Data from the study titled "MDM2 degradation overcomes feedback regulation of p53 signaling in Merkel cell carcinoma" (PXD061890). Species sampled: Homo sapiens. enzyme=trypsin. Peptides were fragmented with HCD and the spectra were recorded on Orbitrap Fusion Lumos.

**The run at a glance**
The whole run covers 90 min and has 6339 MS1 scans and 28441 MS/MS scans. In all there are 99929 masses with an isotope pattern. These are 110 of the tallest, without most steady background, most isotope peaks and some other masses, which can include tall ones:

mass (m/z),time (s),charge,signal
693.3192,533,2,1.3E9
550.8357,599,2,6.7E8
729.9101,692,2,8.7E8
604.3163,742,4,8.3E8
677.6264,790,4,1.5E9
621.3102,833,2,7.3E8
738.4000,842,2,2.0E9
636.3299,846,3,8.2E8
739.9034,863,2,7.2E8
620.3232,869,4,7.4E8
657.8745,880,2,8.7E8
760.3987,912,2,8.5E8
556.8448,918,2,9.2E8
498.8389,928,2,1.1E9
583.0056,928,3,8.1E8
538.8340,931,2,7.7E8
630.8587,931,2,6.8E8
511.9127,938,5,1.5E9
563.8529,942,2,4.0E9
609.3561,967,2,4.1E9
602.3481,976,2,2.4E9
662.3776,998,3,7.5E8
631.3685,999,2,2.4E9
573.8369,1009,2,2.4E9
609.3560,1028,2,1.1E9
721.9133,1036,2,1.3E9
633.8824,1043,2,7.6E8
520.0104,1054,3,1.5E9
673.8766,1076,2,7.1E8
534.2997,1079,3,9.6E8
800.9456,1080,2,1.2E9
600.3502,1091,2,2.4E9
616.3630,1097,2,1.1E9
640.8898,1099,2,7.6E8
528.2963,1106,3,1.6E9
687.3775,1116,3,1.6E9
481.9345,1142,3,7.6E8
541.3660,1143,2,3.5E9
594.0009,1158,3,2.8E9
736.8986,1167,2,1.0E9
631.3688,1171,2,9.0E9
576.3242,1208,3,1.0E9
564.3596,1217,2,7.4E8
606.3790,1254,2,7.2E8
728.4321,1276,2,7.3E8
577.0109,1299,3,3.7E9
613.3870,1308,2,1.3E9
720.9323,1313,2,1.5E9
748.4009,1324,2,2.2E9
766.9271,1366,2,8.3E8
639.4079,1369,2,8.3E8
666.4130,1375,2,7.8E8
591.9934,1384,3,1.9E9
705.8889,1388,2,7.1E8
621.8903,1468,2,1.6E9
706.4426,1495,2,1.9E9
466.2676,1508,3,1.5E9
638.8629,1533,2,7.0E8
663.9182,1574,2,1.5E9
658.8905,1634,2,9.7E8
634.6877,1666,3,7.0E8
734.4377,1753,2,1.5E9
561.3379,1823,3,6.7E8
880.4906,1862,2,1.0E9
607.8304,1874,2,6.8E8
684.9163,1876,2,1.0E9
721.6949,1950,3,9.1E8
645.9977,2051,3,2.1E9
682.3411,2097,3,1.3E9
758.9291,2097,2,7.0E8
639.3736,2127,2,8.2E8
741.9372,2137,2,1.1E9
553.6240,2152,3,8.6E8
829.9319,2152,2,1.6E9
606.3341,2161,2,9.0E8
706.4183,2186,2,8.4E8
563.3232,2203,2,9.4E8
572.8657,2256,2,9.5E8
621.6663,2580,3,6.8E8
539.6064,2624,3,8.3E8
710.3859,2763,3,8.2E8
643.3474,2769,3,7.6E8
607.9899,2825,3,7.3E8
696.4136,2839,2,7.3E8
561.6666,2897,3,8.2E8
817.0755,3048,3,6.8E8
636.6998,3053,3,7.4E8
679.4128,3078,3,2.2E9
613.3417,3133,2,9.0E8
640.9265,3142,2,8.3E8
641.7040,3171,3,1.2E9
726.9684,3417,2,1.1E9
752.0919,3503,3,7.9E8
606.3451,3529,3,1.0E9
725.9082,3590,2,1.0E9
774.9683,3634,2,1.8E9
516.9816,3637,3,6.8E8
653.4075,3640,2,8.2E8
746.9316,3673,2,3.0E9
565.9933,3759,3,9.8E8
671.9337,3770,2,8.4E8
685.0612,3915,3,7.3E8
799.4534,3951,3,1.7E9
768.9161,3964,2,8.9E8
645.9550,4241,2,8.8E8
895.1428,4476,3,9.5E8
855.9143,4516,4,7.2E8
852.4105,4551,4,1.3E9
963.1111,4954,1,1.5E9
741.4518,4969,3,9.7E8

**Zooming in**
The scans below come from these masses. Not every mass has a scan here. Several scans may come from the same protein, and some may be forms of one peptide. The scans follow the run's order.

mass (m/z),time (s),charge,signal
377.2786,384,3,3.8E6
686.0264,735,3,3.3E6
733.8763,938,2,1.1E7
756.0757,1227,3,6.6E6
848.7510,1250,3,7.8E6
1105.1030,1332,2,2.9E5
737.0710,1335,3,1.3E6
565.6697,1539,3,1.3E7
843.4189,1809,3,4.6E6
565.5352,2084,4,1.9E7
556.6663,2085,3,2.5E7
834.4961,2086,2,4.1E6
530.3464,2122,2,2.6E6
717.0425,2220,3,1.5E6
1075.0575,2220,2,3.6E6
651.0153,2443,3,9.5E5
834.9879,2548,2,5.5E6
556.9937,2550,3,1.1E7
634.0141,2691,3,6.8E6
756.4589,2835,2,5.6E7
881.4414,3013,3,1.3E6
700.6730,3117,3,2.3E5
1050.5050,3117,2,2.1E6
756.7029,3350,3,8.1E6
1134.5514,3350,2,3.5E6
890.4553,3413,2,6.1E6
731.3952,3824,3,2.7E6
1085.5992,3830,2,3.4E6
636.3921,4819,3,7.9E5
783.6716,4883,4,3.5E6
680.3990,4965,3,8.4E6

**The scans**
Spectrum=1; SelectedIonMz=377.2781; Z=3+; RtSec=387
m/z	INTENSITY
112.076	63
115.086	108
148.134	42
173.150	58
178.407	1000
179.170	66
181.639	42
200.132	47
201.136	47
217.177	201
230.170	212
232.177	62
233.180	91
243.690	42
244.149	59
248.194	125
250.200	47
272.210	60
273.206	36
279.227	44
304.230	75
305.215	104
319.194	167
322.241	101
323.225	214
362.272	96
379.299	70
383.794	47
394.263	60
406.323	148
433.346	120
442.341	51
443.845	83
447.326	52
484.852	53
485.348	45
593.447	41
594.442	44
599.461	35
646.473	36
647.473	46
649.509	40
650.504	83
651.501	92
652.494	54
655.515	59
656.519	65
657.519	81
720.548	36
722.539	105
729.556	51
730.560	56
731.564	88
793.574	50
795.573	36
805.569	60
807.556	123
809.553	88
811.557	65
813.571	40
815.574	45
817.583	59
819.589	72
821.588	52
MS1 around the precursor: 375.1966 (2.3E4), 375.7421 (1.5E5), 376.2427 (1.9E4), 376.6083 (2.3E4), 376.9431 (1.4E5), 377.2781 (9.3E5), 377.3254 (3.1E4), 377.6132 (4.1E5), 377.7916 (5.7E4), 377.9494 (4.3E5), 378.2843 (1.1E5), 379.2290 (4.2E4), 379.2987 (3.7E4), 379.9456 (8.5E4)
Potential peptides: unassigned

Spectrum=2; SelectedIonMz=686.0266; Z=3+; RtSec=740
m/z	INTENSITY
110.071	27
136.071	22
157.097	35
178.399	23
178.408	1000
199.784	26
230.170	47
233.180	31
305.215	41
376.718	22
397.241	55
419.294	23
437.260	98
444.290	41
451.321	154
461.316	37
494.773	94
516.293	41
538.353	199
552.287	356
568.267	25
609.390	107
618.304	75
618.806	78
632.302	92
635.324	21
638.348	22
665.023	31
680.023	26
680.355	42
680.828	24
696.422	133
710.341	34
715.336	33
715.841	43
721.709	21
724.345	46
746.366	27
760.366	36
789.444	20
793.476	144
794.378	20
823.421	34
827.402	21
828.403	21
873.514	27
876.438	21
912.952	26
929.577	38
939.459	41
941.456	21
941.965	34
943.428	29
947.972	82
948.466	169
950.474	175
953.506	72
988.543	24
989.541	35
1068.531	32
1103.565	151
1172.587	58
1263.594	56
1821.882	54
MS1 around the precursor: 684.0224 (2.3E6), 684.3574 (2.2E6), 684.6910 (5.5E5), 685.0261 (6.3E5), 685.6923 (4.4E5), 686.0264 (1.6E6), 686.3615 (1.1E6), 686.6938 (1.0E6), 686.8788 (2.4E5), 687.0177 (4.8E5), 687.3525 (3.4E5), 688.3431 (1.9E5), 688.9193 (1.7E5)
Potential peptides:
1. [+304.2071]-RPISDDDC[+57.0215]PSASK[+304.2071]	0.99
Peak identities: whole tag = 305.215 | y5^2 = 397.241 | b5^2 = 437.260 | y1 = 451.321 | b1 = 461.316 | b6^2 = 494.773 | y2 = 538.353 | b7^2 = 552.287 | y3 = 609.390 | b8^2 = 632.302 | precursor-H2O^3 = 680.023 | precursor-NH3^3 = 680.355 | b9^2 = 680.828 | y4 = 696.422 | b10-H2O^2 = 715.336 | b10-H2O^2 M+1 = 715.841 | b10^2 = 724.345 | y5 = 793.476 | b12-H2O^2 = 794.378 | b5 = 873.514 | y6 = 953.506 | b6 = 988.543 | y7 = 1068.531 | b7 = 1103.565 | b8 = 1263.594

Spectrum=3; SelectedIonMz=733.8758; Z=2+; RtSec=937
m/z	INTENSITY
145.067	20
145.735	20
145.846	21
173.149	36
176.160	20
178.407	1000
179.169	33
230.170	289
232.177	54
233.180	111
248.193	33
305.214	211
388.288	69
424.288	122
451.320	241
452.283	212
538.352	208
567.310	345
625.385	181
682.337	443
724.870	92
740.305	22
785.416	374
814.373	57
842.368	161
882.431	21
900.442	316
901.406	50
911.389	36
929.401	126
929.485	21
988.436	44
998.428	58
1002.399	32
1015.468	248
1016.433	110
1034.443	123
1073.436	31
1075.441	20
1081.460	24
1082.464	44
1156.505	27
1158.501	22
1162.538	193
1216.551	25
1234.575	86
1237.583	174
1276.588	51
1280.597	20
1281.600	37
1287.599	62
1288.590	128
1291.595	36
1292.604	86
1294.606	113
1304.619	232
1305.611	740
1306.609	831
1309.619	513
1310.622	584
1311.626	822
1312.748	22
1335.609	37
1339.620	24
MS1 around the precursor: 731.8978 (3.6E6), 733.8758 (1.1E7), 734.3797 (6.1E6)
Potential peptides:
1. [+304.2071]-FDDC[+57.0215]SSK[+304.2071]	0.99
Peak identities: whole tag = 305.214 | a1 = 424.288 | y1 = 451.320 | b1 = 452.283 | y2 = 538.352 | b2 = 567.310 | y3 = 625.385 | b3 = 682.337 | precursor-H2O^2 = 724.870 | y4 = 785.416 | a4 = 814.373 | b4 = 842.368 | y5-H2O = 882.431 | y5 = 900.442 | a5 = 901.406 | b5-H2O = 911.389 | b5 = 929.401 | a6 = 988.436 | b6-H2O = 998.428 | y6 = 1015.468 | b6 = 1016.433

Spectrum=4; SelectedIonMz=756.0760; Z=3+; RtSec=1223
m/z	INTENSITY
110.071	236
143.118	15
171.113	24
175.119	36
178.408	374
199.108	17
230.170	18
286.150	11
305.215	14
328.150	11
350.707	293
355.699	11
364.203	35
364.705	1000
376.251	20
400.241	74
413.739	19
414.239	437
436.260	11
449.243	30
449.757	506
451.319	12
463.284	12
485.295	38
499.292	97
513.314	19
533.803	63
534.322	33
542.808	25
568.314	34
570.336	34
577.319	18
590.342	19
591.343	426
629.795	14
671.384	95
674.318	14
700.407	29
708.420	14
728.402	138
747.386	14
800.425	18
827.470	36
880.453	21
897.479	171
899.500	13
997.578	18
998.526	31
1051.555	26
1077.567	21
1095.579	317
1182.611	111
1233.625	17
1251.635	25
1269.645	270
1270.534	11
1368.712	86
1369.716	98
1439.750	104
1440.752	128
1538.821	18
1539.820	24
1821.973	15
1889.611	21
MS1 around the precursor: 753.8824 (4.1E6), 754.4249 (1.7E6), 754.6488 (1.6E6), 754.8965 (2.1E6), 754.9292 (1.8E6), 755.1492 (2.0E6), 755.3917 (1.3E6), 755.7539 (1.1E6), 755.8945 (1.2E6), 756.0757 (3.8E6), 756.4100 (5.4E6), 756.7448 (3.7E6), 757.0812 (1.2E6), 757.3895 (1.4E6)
Potential peptides:
1. [+304.2071]-ASAGHVAVSSPTPETGPLQR	0.99
Peak identities: immonium H = 110.071 | int(VA-CO) = 143.118 | int(VA) = 171.113 | y1 = 175.119 | int(PT) = 199.108 | y2-NH3 = 286.150 | whole tag = 305.215 | int(TPE) = 328.150 | b5-H2O^2 = 355.699 | b5^2 = 364.705 | b1 = 376.251 | b6^2 = 414.239 | y8^2 = 449.243 | b7^2 = 449.757 | b2 = 463.284 | b8^2 = 499.292 | y4 = 513.314 | b9-H2O^2 = 533.803 | b3 = 534.322 | b9^2 = 542.808 | y5 = 570.336 | b10-H2O^2 = 577.319 | b4 = 591.343 | y6 = 671.384 | a5 = 700.407 | b5 = 728.402 | y7 = 800.425 | b6 = 827.470 | y8-NH3 = 880.453 | y8 = 897.479 | b8 = 997.578 | y9 = 998.526 | y10-H2O = 1077.567 | y10 = 1095.579 | y11 = 1182.611 | y12-H2O = 1251.635 | y12 = 1269.645 | y13 = 1368.712 | y13 M+1 = 1369.716 | y14 = 1439.750 | y14 M+1 = 1440.752 | y15 = 1538.821 | y15 M+1 = 1539.820

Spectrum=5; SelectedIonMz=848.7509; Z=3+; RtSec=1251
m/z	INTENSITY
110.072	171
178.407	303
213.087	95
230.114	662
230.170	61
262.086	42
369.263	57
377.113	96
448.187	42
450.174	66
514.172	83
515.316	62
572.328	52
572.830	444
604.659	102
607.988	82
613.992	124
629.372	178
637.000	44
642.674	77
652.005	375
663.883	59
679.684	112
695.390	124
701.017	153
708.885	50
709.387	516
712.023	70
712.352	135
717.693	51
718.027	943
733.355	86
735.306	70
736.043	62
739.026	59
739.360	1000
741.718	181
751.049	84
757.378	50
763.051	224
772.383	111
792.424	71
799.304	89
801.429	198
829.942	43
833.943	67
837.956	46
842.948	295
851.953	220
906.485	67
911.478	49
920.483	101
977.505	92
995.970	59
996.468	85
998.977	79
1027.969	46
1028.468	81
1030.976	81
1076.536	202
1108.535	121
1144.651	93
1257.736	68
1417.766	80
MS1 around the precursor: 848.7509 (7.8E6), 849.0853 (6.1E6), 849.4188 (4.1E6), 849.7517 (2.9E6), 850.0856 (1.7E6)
Potential peptides:
1. [+304.2071]-K[+304.2071]YEDIC[+57.0215]PSTHNM[+15.9949]DVPN	0.99
Peak identities: immonium H = 110.072 | y2-NH3 = 213.087 | y2 = 230.114 | b1^2 = 369.263 | int(NM[+15.9949]D) = 377.113 | int(HNM[+15.9949]D) = 514.172 | b3^2 = 515.316 | b4^2 = 572.830 | b5^2 = 629.372 | b6^2 = 709.387 | b8-H2O^2 = 792.424 | b8^2 = 801.429 | b9-H2O^2 = 842.948 | b9^2 = 851.953 | b10-H2O^2 = 911.478 | b10^2 = 920.483 | b11^2 = 977.505 | b13^2 = 1108.535 | b4 = 1144.651 | b5 = 1257.736 | b6 = 1417.766

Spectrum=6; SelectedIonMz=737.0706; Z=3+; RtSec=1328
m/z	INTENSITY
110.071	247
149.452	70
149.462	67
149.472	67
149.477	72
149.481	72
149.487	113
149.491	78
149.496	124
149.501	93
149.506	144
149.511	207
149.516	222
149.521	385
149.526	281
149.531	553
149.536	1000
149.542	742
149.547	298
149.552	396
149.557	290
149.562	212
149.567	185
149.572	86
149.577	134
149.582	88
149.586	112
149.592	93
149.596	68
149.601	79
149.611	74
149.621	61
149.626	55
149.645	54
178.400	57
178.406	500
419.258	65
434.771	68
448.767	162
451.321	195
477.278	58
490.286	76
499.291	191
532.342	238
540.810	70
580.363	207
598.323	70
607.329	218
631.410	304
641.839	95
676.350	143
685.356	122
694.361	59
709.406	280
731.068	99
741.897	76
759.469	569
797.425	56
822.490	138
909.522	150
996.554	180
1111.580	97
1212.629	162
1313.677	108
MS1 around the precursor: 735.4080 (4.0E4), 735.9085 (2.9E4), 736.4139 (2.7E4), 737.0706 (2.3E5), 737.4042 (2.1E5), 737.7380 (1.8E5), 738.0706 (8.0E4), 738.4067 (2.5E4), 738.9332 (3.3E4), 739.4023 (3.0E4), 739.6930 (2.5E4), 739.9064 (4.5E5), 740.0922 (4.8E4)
Potential peptides:
1. [+304.2071]-NIVQHTTDSSLEEK[+304.2071]	0.99
Peak identities: immonium H = 110.071 | b1 = 419.258 | b5^2 = 448.767 | y1 = 451.321 | b6-H2O^2 = 490.286 | b6^2 = 499.291 | b2 = 532.342 | b7-H2O^2 = 540.810 | y2 = 580.363 | b8-H2O^2 = 598.323 | b8^2 = 607.329 | b3 = 631.410 | b9-H2O^2 = 641.839 | b10-H2O^2 = 685.356 | b10^2 = 694.361 | y3 = 709.406 | precursor-H2O^3 = 731.068 | b11-H2O^2 = 741.897 | b4 = 759.469 | y4 = 822.490 | y5 = 909.522 | y6 = 996.554 | y7 = 1111.580 | y8 = 1212.629 | y9 = 1313.677

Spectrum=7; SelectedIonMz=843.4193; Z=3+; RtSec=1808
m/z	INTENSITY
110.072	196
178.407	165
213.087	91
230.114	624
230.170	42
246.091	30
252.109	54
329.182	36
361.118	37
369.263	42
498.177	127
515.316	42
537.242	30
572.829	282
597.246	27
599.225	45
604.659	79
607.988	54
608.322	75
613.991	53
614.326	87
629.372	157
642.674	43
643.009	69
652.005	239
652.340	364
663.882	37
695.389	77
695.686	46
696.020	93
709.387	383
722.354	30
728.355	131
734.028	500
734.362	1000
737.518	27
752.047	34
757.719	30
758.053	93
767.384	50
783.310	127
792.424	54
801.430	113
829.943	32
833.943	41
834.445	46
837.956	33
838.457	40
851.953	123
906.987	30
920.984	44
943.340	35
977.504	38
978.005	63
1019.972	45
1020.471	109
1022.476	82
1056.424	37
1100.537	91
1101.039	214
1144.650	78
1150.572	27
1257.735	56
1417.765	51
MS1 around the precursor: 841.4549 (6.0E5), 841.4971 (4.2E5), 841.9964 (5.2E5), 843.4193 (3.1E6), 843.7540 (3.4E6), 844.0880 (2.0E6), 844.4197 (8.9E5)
Against scan 5, this peptide measures about 15.99 Da lighter. Recurring here: that scan's b5, b5^2, b6, b6^2, b8^2, b9^2, b11^2 and y2. Moved by the same mass, divided by the ion's charge: that scan's b13^2 to 1100.537.
Potential peptides:
1. [+304.2071]-K[+304.2071]YEDIC[+57.0215]PSTHNMDVPN	0.99
Peak identities: immonium H = 110.072 | y2-NH3 = 213.087 | y2 = 230.114 | y3 = 329.182 | int(NMD) = 361.118 | b1^2 = 369.263 | int(HNMD) = 498.177 | b3^2 = 515.316 | int(PSTHN) = 537.242 | b4^2 = 572.829 | b5^2 = 629.372 | b6^2 = 709.387 | b1 = 737.518 | b8-H2O^2 = 792.424 | b8^2 = 801.430 | b9^2 = 851.953 | b11^2 = 977.504 | b11^2 M+1 = 978.005 | b13^2 = 1100.537 | b13^2 M+1 = 1101.039 | b4 = 1144.650 | b5 = 1257.735 | b6 = 1417.765

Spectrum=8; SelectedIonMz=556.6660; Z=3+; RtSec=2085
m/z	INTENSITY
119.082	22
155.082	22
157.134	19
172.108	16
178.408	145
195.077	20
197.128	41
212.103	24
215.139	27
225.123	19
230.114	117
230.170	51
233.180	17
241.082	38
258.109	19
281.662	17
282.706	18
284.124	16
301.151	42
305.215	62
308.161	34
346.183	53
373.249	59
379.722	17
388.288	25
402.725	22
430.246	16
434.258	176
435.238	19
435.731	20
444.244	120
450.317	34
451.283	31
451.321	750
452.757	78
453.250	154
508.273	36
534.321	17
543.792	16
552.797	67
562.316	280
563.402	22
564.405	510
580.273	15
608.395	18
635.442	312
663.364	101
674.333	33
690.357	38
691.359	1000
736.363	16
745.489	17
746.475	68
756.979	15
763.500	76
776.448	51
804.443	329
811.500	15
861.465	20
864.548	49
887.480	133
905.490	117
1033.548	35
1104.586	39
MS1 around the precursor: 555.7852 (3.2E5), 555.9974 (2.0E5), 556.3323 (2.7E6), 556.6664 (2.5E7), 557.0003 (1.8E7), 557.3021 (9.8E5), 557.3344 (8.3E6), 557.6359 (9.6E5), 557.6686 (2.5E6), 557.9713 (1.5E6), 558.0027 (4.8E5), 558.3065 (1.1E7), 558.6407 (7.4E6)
Potential peptides:
1. [+304.2071]-EQELTQAIK[+304.2071]	0.99
Peak identities: int(LT-H2O) = 197.128 | int(TQ-H2O) = 212.103 | int(LT) = 215.139 | int(TQ) = 230.114 | int(QE) = 258.109 | y2^2 = 282.706 | int(TQA) = 301.151 | whole tag = 305.215 | b1 = 434.258 | y1 = 451.321 | a2 = 534.321 | b2 = 562.316 | y2 = 564.405 | y3 = 635.442 | a3 = 663.364 | b3-NH3 = 674.333 | b3 = 691.359 | y4-H2O = 745.489 | y4-NH3 = 746.475 | y4 = 763.500 | a4 = 776.448 | b4 = 804.443 | y5 = 864.548 | b5-H2O = 887.480 | b5 = 905.490 | b6 = 1033.548 | b7 = 1104.586

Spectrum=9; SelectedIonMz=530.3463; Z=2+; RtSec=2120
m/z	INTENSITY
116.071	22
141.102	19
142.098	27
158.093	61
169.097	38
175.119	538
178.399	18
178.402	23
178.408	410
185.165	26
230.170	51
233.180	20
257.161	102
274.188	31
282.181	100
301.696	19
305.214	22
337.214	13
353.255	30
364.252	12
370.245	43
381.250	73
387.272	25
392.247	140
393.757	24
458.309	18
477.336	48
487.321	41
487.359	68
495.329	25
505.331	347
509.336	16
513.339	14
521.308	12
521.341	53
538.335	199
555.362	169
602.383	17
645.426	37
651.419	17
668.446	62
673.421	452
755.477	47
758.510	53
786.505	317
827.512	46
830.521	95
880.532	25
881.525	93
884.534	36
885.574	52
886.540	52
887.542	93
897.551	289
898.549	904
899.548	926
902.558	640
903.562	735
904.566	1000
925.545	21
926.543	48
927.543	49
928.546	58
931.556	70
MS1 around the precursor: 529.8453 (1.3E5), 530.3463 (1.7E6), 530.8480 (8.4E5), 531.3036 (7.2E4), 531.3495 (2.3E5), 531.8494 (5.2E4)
Potential peptides:
1. [+304.2071]-SIPALVR	0.90
2. [+304.2071]-SLPAIVR	0.10
Mass alone cannot separate the I and L versions.
Peak identities, taking the likeliest candidate: y1-NH3 = 158.093 | y1 = 175.119 | y2-NH3 = 257.161 | y2 = 274.188 | int(IPA) = 282.181 | whole tag = 305.214 | a1 = 364.252 | y3-NH3 = 370.245 | int(PALV) = 381.250 | y3 = 387.272 | b1 = 392.247 | y4 = 458.309 | a2 = 477.336 | b2-H2O = 487.321 | b2 = 505.331 | precursor-H2O^2 = 521.341 | y5-NH3 = 538.335 | y5 = 555.362 | b3 = 602.383 | a4 = 645.426 | y6-NH3 = 651.419 | y6 = 668.446 | b4 = 673.421 | a5 = 758.510 | b5 = 786.505 | b6 = 885.574

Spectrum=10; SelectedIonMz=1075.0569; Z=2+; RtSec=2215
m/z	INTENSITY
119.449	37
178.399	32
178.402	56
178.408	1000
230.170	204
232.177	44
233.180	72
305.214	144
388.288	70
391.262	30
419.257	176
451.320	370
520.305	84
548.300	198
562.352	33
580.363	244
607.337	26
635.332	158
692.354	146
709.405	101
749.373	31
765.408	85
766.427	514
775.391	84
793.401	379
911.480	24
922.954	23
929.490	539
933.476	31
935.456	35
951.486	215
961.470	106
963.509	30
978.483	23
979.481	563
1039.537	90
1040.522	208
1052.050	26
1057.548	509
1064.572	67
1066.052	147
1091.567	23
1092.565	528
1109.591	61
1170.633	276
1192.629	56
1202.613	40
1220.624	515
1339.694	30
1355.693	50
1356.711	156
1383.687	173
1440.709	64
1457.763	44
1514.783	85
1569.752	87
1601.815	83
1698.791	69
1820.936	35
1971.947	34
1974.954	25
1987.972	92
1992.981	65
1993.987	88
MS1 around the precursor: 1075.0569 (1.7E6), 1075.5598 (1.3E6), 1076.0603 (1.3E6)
Potential peptides:
1. [+304.2071]-NESGTWIQYGEEK[+304.2071]	0.99
Peak identities: whole tag = 305.214 | a1 = 391.262 | b1 = 419.257 | y1 = 451.320 | a2 = 520.305 | b2 = 548.300 | y2-H2O = 562.352 | y2 = 580.363 | a3 = 607.337 | b3 = 635.332 | b4 = 692.354 | y3 = 709.405 | a5 = 765.408 | y4 = 766.427 | b5-H2O = 775.391 | b5 = 793.401 | y5-H2O = 911.480 | y5 = 929.490 | a6 = 951.486 | b6-H2O = 961.470 | b6 = 979.481 | y6-H2O = 1039.537 | y6-NH3 = 1040.522 | y6 = 1057.548 | a7 = 1064.572 | precursor-H2O^2 = 1066.052 | b7 = 1092.565 | y7 = 1170.633 | a8 = 1192.629 | b8-H2O = 1202.613 | b8 = 1220.624 | y8-NH3 = 1339.694 | a9 = 1355.693 | y8 = 1356.711 | b9 = 1383.687 | b10 = 1440.709 | y9 = 1457.763 | y10 = 1514.783 | b11 = 1569.752 | y11 = 1601.815 | b12 = 1698.791

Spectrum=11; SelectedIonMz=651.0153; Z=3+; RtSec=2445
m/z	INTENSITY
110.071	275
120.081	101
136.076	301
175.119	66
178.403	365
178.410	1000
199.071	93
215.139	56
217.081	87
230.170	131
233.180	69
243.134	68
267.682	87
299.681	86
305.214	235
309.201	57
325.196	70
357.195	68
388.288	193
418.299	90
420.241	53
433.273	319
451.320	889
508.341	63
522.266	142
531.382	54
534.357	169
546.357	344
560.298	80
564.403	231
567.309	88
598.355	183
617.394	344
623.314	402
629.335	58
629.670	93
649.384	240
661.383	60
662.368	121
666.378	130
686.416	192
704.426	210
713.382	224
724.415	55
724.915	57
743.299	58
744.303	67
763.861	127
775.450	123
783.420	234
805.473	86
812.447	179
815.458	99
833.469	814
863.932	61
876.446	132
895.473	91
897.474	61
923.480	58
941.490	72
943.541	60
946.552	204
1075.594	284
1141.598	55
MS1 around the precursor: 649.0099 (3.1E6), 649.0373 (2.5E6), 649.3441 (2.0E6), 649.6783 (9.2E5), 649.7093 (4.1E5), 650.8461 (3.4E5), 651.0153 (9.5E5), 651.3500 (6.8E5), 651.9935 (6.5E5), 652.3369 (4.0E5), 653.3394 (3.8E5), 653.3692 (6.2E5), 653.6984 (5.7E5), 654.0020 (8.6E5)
Potential peptides:
1. [+304.2071]-QLASELEYDM[+15.9949]K[+304.2071]	0.99
Peak identities: immonium Y = 136.076 | int(SE-H2O) = 199.071 | int(EL-CO) = 215.139 | int(SE) = 217.081 | int(EL) = 243.134 | y2-CH4SO^2 = 267.682 | y2^2 = 299.681 | whole tag = 305.214 | y3-CH4SO^2 = 325.196 | y3^2 = 357.195 | b1 = 433.273 | y1 = 451.320 | y2-CH4SO = 534.357 | b2 = 546.357 | y2 = 598.355 | b3 = 617.394 | y3-CH4SO = 649.384 | b4-H2O = 686.416 | b4 = 704.426 | y3 = 713.382 | a5 = 805.473 | y4-CH4SO = 812.447 | b5-H2O = 815.458 | b5 = 833.469 | y4 = 876.446 | y5-CH4SO = 941.490 | b6 = 946.552 | b7 = 1075.594

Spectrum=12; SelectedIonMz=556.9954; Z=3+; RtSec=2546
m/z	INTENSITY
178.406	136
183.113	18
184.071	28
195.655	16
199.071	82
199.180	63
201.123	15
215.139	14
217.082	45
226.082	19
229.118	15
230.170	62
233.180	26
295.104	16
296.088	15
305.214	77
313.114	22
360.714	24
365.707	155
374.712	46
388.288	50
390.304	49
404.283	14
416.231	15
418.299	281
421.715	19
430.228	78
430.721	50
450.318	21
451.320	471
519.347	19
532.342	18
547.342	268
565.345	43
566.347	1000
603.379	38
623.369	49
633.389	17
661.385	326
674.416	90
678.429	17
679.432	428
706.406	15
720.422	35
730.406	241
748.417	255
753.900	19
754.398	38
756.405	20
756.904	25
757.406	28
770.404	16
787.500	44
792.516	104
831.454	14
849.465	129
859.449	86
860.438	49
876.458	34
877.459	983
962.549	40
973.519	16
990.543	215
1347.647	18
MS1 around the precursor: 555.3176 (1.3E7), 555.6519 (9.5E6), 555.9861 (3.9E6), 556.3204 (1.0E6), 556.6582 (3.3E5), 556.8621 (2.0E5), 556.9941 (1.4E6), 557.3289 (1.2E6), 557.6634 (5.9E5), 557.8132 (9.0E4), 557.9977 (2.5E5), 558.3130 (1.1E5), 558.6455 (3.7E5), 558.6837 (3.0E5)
Potential peptides:
1. [+304.2071]-IENSELLDK[+304.2071]	0.99
Peak identities: int(SE-H2O) = 199.071 | int(LD-CO) = 201.123 | int(SE) = 217.082 | int(LD) = 229.118 | whole tag = 305.214 | a1 = 390.304 | b1 = 418.299 | y1 = 451.320 | a2 = 519.347 | b2 = 547.342 | y2 = 566.347 | a3 = 633.389 | b3 = 661.385 | y3 = 679.432 | a4 = 720.422 | b4-H2O = 730.406 | b4 = 748.417 | y4 = 792.516 | a5 = 849.465 | b5-H2O = 859.449 | b5-NH3 = 860.438 | b5 = 877.459 | a6 = 962.549 | b6-NH3 = 973.519 | b6 = 990.543

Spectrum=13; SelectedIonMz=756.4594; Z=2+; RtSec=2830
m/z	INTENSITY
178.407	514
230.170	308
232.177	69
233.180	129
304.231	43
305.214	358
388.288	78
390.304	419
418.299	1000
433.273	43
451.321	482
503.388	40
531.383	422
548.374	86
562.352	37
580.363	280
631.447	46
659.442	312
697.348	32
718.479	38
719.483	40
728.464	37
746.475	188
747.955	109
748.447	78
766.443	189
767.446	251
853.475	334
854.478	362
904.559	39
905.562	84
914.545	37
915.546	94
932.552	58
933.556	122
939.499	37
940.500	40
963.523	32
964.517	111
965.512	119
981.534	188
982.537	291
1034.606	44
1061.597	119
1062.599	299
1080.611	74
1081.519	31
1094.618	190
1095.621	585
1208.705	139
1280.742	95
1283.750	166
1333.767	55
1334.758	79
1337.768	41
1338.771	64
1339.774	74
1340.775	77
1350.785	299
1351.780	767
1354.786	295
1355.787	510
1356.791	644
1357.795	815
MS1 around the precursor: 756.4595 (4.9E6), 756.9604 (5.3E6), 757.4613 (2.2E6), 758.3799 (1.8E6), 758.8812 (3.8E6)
Potential peptides:
1. [+304.2071]-IIQSWEK[+304.2071]	0.99
Peak identities: whole tag = 305.214 | a1 = 390.304 | b1 = 418.299 | y1 = 451.321 | a2 = 503.388 | b2 = 531.383 | y2-H2O = 562.352 | y2 = 580.363 | a3 = 631.447 | b3 = 659.442 | a4 = 718.479 | b4-H2O = 728.464 | b4 = 746.475 | y3 = 766.443 | y4 = 853.475 | y4 M+1 = 854.478 | a5 = 904.559 | b5-H2O = 914.545 | b5 = 932.552 | y5-H2O = 963.523 | y5 = 981.534 | b6 = 1061.597 | y6 = 1094.618

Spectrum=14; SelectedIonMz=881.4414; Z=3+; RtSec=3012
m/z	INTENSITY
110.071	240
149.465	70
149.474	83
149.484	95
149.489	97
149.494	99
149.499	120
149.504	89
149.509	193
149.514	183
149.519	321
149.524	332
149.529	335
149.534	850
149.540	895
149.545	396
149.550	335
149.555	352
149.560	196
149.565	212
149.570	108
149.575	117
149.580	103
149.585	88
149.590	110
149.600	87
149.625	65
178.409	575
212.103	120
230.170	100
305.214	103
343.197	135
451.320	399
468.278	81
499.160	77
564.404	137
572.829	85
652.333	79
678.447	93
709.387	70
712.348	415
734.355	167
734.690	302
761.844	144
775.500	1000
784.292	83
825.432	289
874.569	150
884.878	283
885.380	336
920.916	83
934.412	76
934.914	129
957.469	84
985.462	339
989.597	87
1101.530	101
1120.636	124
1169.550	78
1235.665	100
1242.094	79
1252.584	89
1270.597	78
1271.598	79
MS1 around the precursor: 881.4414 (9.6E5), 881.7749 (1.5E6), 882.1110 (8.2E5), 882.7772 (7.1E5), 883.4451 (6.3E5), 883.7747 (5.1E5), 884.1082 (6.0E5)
Potential peptides:
1. [+304.2071]-YEDIC[+57.0215]PSTHN[+0.9840]MDVPNIK[+304.2071]	0.99
Peak identities: immonium H = 110.071 | whole tag = 305.214 | y1 = 451.320 | b1 = 468.278 | int(HN[+0.9840]MD) = 499.160 | y2 = 564.404 | y3 = 678.447 | b3 = 712.348 | b10^2 = 761.844 | y4 = 775.500 | b4 = 825.432 | y5 = 874.569 | b12^2 = 884.878 | b12^2 M+1 = 885.380 | b13^2 = 934.412 | b13^2 M+1 = 934.914 | y14-NH3^2 = 957.469 | b5 = 985.462 | y6 = 989.597 | y7 = 1120.636 | b7 = 1169.550 | y8 = 1235.665 | b8-H2O = 1252.584 | b8 = 1270.597 | b8 M+1 = 1271.598

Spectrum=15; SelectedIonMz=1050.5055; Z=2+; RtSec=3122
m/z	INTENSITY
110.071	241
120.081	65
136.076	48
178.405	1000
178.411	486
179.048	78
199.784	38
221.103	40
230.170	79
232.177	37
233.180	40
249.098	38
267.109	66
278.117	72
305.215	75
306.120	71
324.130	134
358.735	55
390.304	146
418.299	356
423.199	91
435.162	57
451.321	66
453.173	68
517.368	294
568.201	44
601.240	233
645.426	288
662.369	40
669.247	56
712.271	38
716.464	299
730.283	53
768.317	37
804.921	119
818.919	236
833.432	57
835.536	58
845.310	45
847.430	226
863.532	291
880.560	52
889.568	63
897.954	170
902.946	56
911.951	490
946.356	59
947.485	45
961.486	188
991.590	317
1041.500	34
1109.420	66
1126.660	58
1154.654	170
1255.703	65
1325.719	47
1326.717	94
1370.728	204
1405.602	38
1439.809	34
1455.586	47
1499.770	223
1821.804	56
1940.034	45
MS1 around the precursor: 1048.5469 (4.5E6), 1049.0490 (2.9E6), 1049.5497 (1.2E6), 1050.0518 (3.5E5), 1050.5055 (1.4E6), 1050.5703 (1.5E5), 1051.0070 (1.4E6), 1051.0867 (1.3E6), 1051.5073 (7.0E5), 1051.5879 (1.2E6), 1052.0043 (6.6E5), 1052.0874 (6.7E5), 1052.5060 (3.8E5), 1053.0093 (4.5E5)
Potential peptides:
1. [+304.2071]-LVQAFQYTDEHGEVC[+57.0215]	0.99
Peak identities: immonium H = 110.071 | immonium F = 120.081 | immonium Y = 136.076 | y1 = 179.048 | int(EH-H2O) = 249.098 | int(EH) = 267.109 | y2 = 278.117 | whole tag = 305.215 | int(EHG-H2O) = 306.120 | int(EHG) = 324.130 | a1 = 390.304 | b1 = 418.299 | int(HGEV) = 423.199 | int(EHGE) = 453.173 | b2 = 517.368 | y5 = 601.240 | b3 = 645.426 | y6-H2O = 712.271 | b4 = 716.464 | y6 = 730.283 | b11^2 = 818.919 | a5 = 835.536 | y7 = 845.310 | b12^2 = 847.430 | b5 = 863.532 | b13-H2O^2 = 902.946 | b13^2 = 911.951 | y8 = 946.356 | b14^2 = 961.486 | b6 = 991.590 | precursor-H2O^2 = 1041.500 | y9 = 1109.420 | a7 = 1126.660 | b7 = 1154.654 | b8 = 1255.703 | b9 = 1370.728 | y12 = 1455.586 | b10 = 1499.770

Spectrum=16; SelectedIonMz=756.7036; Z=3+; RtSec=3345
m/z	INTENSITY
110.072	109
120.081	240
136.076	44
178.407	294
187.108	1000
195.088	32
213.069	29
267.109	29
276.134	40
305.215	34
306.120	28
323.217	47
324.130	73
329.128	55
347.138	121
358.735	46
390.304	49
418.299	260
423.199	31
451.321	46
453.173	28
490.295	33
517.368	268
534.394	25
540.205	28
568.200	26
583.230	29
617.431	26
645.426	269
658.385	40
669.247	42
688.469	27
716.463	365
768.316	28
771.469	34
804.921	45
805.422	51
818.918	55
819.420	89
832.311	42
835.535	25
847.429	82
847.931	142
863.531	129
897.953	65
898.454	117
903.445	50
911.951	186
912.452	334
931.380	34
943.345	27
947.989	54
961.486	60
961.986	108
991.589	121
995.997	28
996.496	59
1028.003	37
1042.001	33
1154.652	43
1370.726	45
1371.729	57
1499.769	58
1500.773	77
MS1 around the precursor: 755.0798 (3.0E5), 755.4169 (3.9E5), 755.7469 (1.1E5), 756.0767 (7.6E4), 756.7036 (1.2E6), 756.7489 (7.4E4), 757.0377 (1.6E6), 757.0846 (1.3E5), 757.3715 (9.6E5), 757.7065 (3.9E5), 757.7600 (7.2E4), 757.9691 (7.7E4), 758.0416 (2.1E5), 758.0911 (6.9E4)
Against scan 15, the neutral mass is about 168.09 Da heavier. Shared peaks include that scan's b6, b7, b9, b10, b11^2, b12^2, b13^2 and b14^2. Shifted by that mass: scan 15's y1 to 347.138 (y3 here).
Potential peptides:
1. [+304.2071]-LVQAFQYTDEHGEVC[+57.0215]PA	0.99
Peak identities: immonium H = 110.072 | immonium F = 120.081 | immonium Y = 136.076 | y2 = 187.108 | int(HG) = 195.088 | int(EH) = 267.109 | int(FQ) = 276.134 | whole tag = 305.215 | int(EHG-H2O) = 306.120 | int(EHG) = 324.130 | y3-H2O = 329.128 | y3 = 347.138 | a1 = 390.304 | b1 = 418.299 | int(HGEV) = 423.199 | int(EHGE) = 453.173 | b2 = 517.368 | a3 = 617.431 | b3 = 645.426 | a4 = 688.469 | b4 = 716.463 | y13-NH3^2 = 768.316 | b11^2 = 818.918 | b11^2 M+1 = 819.420 | a5 = 835.535 | b12^2 = 847.429 | b12^2 M+1 = 847.931 | b5 = 863.531 | b13-NH3^2 = 903.445 | b13^2 = 911.951 | b13^2 M+1 = 912.452 | b14^2 = 961.486 | b14^2 M+1 = 961.986 | b6 = 991.589 | b7 = 1154.652 | b9 = 1370.726 | b9 M+1 = 1371.729 | b10 = 1499.769 | b10 M+1 = 1500.773

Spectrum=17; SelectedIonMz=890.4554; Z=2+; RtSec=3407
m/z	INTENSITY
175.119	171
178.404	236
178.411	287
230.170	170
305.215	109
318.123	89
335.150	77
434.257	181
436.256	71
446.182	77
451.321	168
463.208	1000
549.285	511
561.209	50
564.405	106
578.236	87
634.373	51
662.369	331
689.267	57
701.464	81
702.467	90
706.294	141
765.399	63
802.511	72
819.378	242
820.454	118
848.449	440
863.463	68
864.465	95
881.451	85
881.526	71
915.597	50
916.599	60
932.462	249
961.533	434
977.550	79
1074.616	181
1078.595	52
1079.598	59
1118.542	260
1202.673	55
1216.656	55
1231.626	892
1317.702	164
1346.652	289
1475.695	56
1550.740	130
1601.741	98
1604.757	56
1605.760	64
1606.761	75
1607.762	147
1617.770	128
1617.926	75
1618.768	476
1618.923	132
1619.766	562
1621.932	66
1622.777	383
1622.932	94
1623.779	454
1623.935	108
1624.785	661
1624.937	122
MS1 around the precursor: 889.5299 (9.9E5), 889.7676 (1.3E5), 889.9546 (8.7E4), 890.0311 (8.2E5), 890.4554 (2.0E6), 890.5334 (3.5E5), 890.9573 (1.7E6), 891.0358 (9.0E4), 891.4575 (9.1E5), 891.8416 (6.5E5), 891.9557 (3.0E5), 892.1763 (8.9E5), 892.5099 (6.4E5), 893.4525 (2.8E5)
Potential peptides:
1. [+304.2071]-EDLWILQDQC[+57.0215]R	0.99
Peak identities: y1 = 175.119 | whole tag = 305.215 | y2-NH3 = 318.123 | y2 = 335.150 | b1 = 434.257 | y3-NH3 = 446.182 | y3 = 463.208 | b2 = 549.285 | y4-NH3 = 561.209 | y4 = 578.236 | a3 = 634.373 | b3 = 662.369 | y5-NH3 = 689.267 | y5 = 706.294 | y6 = 819.378 | a4 = 820.454 | b4 = 848.449 | precursor-H2O^2 = 881.451 | y7 = 932.462 | b5 = 961.533 | b6 = 1074.616 | y8 = 1118.542 | b7 = 1202.673 | y9 = 1231.626 | b8 = 1317.702 | y10 = 1346.652

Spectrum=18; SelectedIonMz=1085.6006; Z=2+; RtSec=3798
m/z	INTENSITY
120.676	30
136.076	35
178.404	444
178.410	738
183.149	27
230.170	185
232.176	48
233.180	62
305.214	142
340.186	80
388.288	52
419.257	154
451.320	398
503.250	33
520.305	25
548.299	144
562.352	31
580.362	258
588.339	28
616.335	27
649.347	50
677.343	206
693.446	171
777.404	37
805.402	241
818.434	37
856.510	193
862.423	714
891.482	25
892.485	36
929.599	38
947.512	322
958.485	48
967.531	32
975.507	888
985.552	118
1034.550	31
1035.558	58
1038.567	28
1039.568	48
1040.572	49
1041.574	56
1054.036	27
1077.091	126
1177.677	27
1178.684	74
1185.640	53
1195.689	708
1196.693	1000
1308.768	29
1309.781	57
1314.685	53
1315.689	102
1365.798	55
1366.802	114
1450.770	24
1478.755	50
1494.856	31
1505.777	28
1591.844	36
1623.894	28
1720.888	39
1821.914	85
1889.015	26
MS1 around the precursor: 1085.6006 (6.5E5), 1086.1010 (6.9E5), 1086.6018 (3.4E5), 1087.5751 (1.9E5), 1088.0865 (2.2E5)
Potential peptides:
1. [+304.2071]-NEEQGIPLEYLEK[+304.2071]	0.99
Peak identities: immonium Y = 136.076 | whole tag = 305.214 | int(PLE) = 340.186 | b1 = 419.257 | y1 = 451.320 | int(PLEY) = 503.250 | a2 = 520.305 | b2 = 548.299 | y2-H2O = 562.352 | y2 = 580.362 | int(PLEYL) = 616.335 | a3 = 649.347 | b3 = 677.343 | y3 = 693.446 | a4 = 777.404 | b4 = 805.402 | y4 = 856.510 | b5 = 862.423 | a6 = 947.512 | b6-NH3 = 958.485 | b6 = 975.507 | y5 = 985.552 | precursor-NH3^2 = 1077.091 | y7-H2O = 1177.677 | b8 = 1185.640 | y7 = 1195.689 | y7 M+1 = 1196.693 | y8 = 1308.768 | b9 = 1314.685 | y9 = 1365.798

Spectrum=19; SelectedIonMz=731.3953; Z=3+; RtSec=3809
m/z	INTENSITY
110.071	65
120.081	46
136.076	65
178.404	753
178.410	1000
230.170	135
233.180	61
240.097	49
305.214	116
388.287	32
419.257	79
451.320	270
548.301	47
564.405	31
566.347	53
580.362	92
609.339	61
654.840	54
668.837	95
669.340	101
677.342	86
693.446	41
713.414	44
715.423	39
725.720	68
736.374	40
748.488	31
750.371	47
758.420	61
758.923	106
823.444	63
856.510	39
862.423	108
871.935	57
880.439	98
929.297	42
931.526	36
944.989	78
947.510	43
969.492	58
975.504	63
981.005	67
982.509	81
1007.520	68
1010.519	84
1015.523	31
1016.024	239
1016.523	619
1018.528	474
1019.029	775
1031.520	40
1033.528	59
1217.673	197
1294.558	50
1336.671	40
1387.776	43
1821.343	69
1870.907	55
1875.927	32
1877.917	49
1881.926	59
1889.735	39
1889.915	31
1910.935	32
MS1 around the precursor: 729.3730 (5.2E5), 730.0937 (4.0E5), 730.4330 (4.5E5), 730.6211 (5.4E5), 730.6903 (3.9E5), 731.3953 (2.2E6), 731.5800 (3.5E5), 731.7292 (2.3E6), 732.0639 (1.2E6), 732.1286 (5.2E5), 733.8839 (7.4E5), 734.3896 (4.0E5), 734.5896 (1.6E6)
Compared with scan 18, the neutral mass is about 21.98 Da heavier. Recurring here: that scan's b2, b3, b5, b6, y1, y2, y3 and y4. Moved by the same mass: that scan's b9 to 1336.671, y7 to 1217.673, y9 to 1387.776.
Potential peptides:
1. [+304.2071]-NEEQGIPLEYLEK[+304.2071] and a sodium ion in place of a proton (+21.982 Da), position not fixed by the fragments	0.90
Peak identities: immonium Y = 136.076 | whole tag = 305.214 | b1 = 419.257 | y1 = 451.320 | b2 = 548.301 | y2 = 580.362 | y7^2 = 609.339 | b3 = 677.342 | y3 = 693.446 | precursor-NH3^3 = 725.720 | y10^2 = 758.420 | y10^2 M+1 = 758.923 | y4 = 856.510 | b5 = 862.423 | a6 = 947.510 | b6 = 975.504 | y7 = 1217.673 | b9 = 1336.671 | y9 = 1387.776

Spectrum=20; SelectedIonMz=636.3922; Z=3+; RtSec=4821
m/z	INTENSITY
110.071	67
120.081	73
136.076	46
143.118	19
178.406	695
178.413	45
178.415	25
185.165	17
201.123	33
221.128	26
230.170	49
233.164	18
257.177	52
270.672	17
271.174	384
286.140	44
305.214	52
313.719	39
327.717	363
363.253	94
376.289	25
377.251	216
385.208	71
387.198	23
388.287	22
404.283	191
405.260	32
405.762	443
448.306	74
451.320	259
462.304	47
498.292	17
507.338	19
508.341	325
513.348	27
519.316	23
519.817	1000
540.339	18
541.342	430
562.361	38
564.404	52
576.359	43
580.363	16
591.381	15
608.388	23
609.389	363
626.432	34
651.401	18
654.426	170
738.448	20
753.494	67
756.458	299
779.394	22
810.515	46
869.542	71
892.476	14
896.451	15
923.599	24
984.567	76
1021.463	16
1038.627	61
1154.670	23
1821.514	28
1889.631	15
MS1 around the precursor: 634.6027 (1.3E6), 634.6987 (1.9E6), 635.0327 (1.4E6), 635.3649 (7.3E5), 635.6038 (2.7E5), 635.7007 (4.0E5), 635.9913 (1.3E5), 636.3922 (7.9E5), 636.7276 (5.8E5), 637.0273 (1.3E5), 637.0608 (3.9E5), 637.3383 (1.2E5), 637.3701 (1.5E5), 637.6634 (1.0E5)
Potential peptides:
1. [+304.2071]-VHLVGIDIFTGK[+304.2071]	0.99
Peak identities: immonium H = 110.071 | immonium F = 120.081 | b2^2 = 271.174 | int(GID) = 286.140 | whole tag = 305.214 | b3^2 = 327.717 | a1 = 376.289 | b4^2 = 377.251 | int(VGID) = 385.208 | b1 = 404.283 | b5^2 = 405.762 | y1 = 451.320 | b6^2 = 462.304 | y2 = 508.341 | a2 = 513.348 | b7^2 = 519.817 | b2 = 541.342 | b8^2 = 576.359 | y3-H2O = 591.381 | y3 = 609.389 | a3 = 626.432 | b3 = 654.426 | y4-H2O = 738.448 | b4 = 753.494 | y4 = 756.458 | b5 = 810.515 | y5 = 869.542 | b6 = 923.599 | y6 = 984.567 | b7 = 1038.627 | y8 = 1154.670

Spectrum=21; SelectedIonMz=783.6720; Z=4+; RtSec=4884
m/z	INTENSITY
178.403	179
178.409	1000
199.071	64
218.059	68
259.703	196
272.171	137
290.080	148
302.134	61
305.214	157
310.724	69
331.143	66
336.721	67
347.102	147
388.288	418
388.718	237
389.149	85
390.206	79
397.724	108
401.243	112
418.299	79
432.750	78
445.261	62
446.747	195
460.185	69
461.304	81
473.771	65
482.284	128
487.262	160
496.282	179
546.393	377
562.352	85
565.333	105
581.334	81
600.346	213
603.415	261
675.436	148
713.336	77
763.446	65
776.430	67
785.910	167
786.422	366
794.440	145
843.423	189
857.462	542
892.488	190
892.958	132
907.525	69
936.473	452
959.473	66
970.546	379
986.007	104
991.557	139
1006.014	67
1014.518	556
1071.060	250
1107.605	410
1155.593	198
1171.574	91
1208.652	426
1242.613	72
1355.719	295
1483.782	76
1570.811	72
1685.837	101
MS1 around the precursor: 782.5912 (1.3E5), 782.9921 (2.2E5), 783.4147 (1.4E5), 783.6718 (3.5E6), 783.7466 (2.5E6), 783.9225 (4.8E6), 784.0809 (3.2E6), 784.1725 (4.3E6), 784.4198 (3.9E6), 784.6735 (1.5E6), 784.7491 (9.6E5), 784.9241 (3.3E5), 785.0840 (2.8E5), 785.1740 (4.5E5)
Potential peptides:
1. K[+304.2071]LGC[+57.0215]EVLGVSVDSQFTHLAWINTPR	0.99
Peak identities: int(GC[+57.0215]) = 218.059 | y2 = 272.171 | int(C[+57.0215]E) = 290.080 | int(SVD) = 302.134 | whole tag = 305.214 | int(LGC[+57.0215]) = 331.143 | int(GC[+57.0215]E) = 347.102 | int(C[+57.0215]EV) = 389.149 | b5^2 = 446.747 | int(LGC[+57.0215]E) = 460.185 | y4 = 487.262 | b6^2 = 496.282 | b2 = 546.393 | b8^2 = 581.334 | y5 = 600.346 | b3 = 603.415 | b4 = 763.446 | y13^2 = 785.910 | y6 = 786.422 | y14^2 = 843.423 | y7 = 857.462 | b5 = 892.488 | y15^2 = 892.958 | y16^2 = 936.473 | y8 = 970.546 | y17^2 = 986.007 | b6 = 991.557 | y18-NH3^2 = 1006.014 | y18^2 = 1014.518 | y19^2 = 1071.060 | y9 = 1107.605 | y10 = 1208.652 | y11 = 1355.719 | y12 = 1483.782 | y13 = 1570.811 | y14 = 1685.837

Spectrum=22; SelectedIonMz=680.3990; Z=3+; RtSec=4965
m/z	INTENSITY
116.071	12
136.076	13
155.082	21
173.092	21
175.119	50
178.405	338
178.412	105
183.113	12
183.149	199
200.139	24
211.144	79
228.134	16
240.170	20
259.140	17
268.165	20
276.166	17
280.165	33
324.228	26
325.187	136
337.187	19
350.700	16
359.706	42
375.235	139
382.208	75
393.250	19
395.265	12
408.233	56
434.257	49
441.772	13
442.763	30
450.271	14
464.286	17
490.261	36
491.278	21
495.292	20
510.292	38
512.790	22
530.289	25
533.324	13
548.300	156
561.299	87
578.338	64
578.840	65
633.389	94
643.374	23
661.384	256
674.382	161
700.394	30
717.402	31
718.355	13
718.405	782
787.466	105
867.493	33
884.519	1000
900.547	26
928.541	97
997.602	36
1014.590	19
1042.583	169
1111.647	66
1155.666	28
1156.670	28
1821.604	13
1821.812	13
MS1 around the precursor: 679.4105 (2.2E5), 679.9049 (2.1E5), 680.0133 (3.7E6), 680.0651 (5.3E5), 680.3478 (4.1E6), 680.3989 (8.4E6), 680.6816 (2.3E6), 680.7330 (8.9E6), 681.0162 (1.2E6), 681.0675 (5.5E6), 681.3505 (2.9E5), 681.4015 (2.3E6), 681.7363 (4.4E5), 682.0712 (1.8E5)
Potential peptides:
1. [+304.2071]-EGGLGPLNIPLLADVTR	0.99
Peak identities: int(GP) = 155.082 | y1 = 175.119 | int(PL-CO) = 183.149 | int(LN-CO) = 200.139 | int(PL) = 211.144 | int(LN) = 228.134 | y2-NH3 = 259.140 | int(LGP) = 268.165 | y2 = 276.166 | int(IPL) = 324.228 | int(PLN) = 325.187 | y3 = 375.235 | int(GPLN) = 382.208 | int(PLLA) = 395.265 | b1 = 434.257 | y8^2 = 442.763 | y4 = 490.261 | b2 = 491.278 | int(PLLAD) = 510.292 | b3-H2O = 530.289 | b3 = 548.300 | y5 = 561.299 | a4 = 633.389 | b4-H2O = 643.374 | b4 = 661.384 | y6 = 674.382 | b5-H2O = 700.394 | b5 = 718.405 | y7 = 787.466 | y8-NH3 = 867.493 | y8 = 884.519 | a7 = 900.547 | b7 = 928.541 | y9 = 997.602 | a8 = 1014.590 | b8 = 1042.583 | y10 = 1111.647 | b9 = 1155.666 | b9 M+1 = 1156.670

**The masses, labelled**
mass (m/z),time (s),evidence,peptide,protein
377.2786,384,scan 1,unknown,-
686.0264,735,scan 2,[+304.2071]-RPISDDDC[+57.0215]PSASK[+304.2071],UHRF2
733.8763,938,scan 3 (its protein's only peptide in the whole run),[+304.2071]-FDDC[+57.0215]SSK[+304.2071],DHX40 (rests on one peptide)
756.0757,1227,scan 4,[+304.2071]-ASAGHVAVSSPTPETGPLQR,NCAPD3
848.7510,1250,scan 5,[+304.2071]-K[+304.2071]YEDIC[+57.0215]PSTHNM[+15.9949]DVPN,EIF5A (or a close relative)
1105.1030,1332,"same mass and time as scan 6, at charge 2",[+304.2071]-NIVQHTTDSSLEEK[+304.2071],ESF1
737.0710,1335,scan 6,[+304.2071]-NIVQHTTDSSLEEK[+304.2071],ESF1
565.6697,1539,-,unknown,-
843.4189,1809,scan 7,[+304.2071]-K[+304.2071]YEDIC[+57.0215]PSTHNMDVPN,EIF5A (or a close relative)
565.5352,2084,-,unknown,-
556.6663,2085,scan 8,[+304.2071]-EQELTQAIK[+304.2071],ESF1
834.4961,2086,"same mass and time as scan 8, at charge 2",[+304.2071]-EQELTQAIK[+304.2071],ESF1
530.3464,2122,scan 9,[+304.2071]-SIPALVR,NCAPD3 (or a close relative)
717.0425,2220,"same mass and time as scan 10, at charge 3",[+304.2071]-NESGTWIQYGEEK[+304.2071],ZC3HAV1
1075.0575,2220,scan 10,[+304.2071]-NESGTWIQYGEEK[+304.2071],ZC3HAV1
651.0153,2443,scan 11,[+304.2071]-QLASELEYDM[+15.9949]K[+304.2071],NCAPD3
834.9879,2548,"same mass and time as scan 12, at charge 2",[+304.2071]-IENSELLDK[+304.2071],ZC3HAV1
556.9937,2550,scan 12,[+304.2071]-IENSELLDK[+304.2071],ZC3HAV1
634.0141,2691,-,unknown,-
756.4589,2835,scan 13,[+304.2071]-IIQSWEK[+304.2071],NCAPD3
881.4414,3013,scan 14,[+304.2071]-YEDIC[+57.0215]PSTHN[+0.9840]MDVPNIK[+304.2071],EIF5A (or a close relative)
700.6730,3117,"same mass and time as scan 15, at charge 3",[+304.2071]-LVQAFQYTDEHGEVC[+57.0215],PRDX2
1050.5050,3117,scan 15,[+304.2071]-LVQAFQYTDEHGEVC[+57.0215],PRDX2
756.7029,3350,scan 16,[+304.2071]-LVQAFQYTDEHGEVC[+57.0215]PA,PRDX2
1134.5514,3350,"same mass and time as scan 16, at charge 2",[+304.2071]-LVQAFQYTDEHGEVC[+57.0215]PA,PRDX2
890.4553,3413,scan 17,[+304.2071]-EDLWILQDQC[+57.0215]R,NCAPD3
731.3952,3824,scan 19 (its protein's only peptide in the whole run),[+304.2071]-NEEQGIPLEYLEK[+304.2071] + a sodium ion in place of a proton (+21.982 Da) (site open),DCK (rests on one peptide)
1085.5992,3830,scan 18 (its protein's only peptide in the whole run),[+304.2071]-NEEQGIPLEYLEK[+304.2071],DCK (rests on one peptide)
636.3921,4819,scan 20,[+304.2071]-VHLVGIDIFTGK[+304.2071],EIF5A (or a close relative)
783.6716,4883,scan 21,K[+304.2071]LGC[+57.0215]EVLGVSVDSQFTHLAWINTPR,PRDX2
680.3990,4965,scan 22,[+304.2071]-EGGLGPLNIPLLADVTR,PRDX2

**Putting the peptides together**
- Scans 4, 9, 11, 13 and 17: 5 peptides of Condensin-2 complex subunit D3 (NCAPD3, P42695). These scans cover residues 579-589, 737-743, 941-947, 1247-1257 and 1320-1339 of its 1498 residues. 1 of the peptides could also come from a close relative.
- Scans 5, 7, 14 and 20: 3 peptides of Eukaryotic translation initiation factor 5A-1 (EIF5A, P63241). These scans cover residues 56-85 of its 154 residues. Each could also come from a close relative.
- Scans 6 and 8: 2 peptides of ESF1 homolog (ESF1, Q9H501). These scans cover residues 171-184 and 801-809 of its 851 residues.
- Scans 10 and 12: 2 peptides of Zinc finger CCCH-type antiviral protein 1 (ZC3HAV1, Q7Z2W4). These scans cover residues 613-625 and 762-770 of its 902 residues.
- Scans 15, 16, 21 and 22: 4 peptides of Peroxiredoxin-2 (PRDX2, P32119). These scans cover residues 67-91, 93-109 and 158-174 of its 198 residues.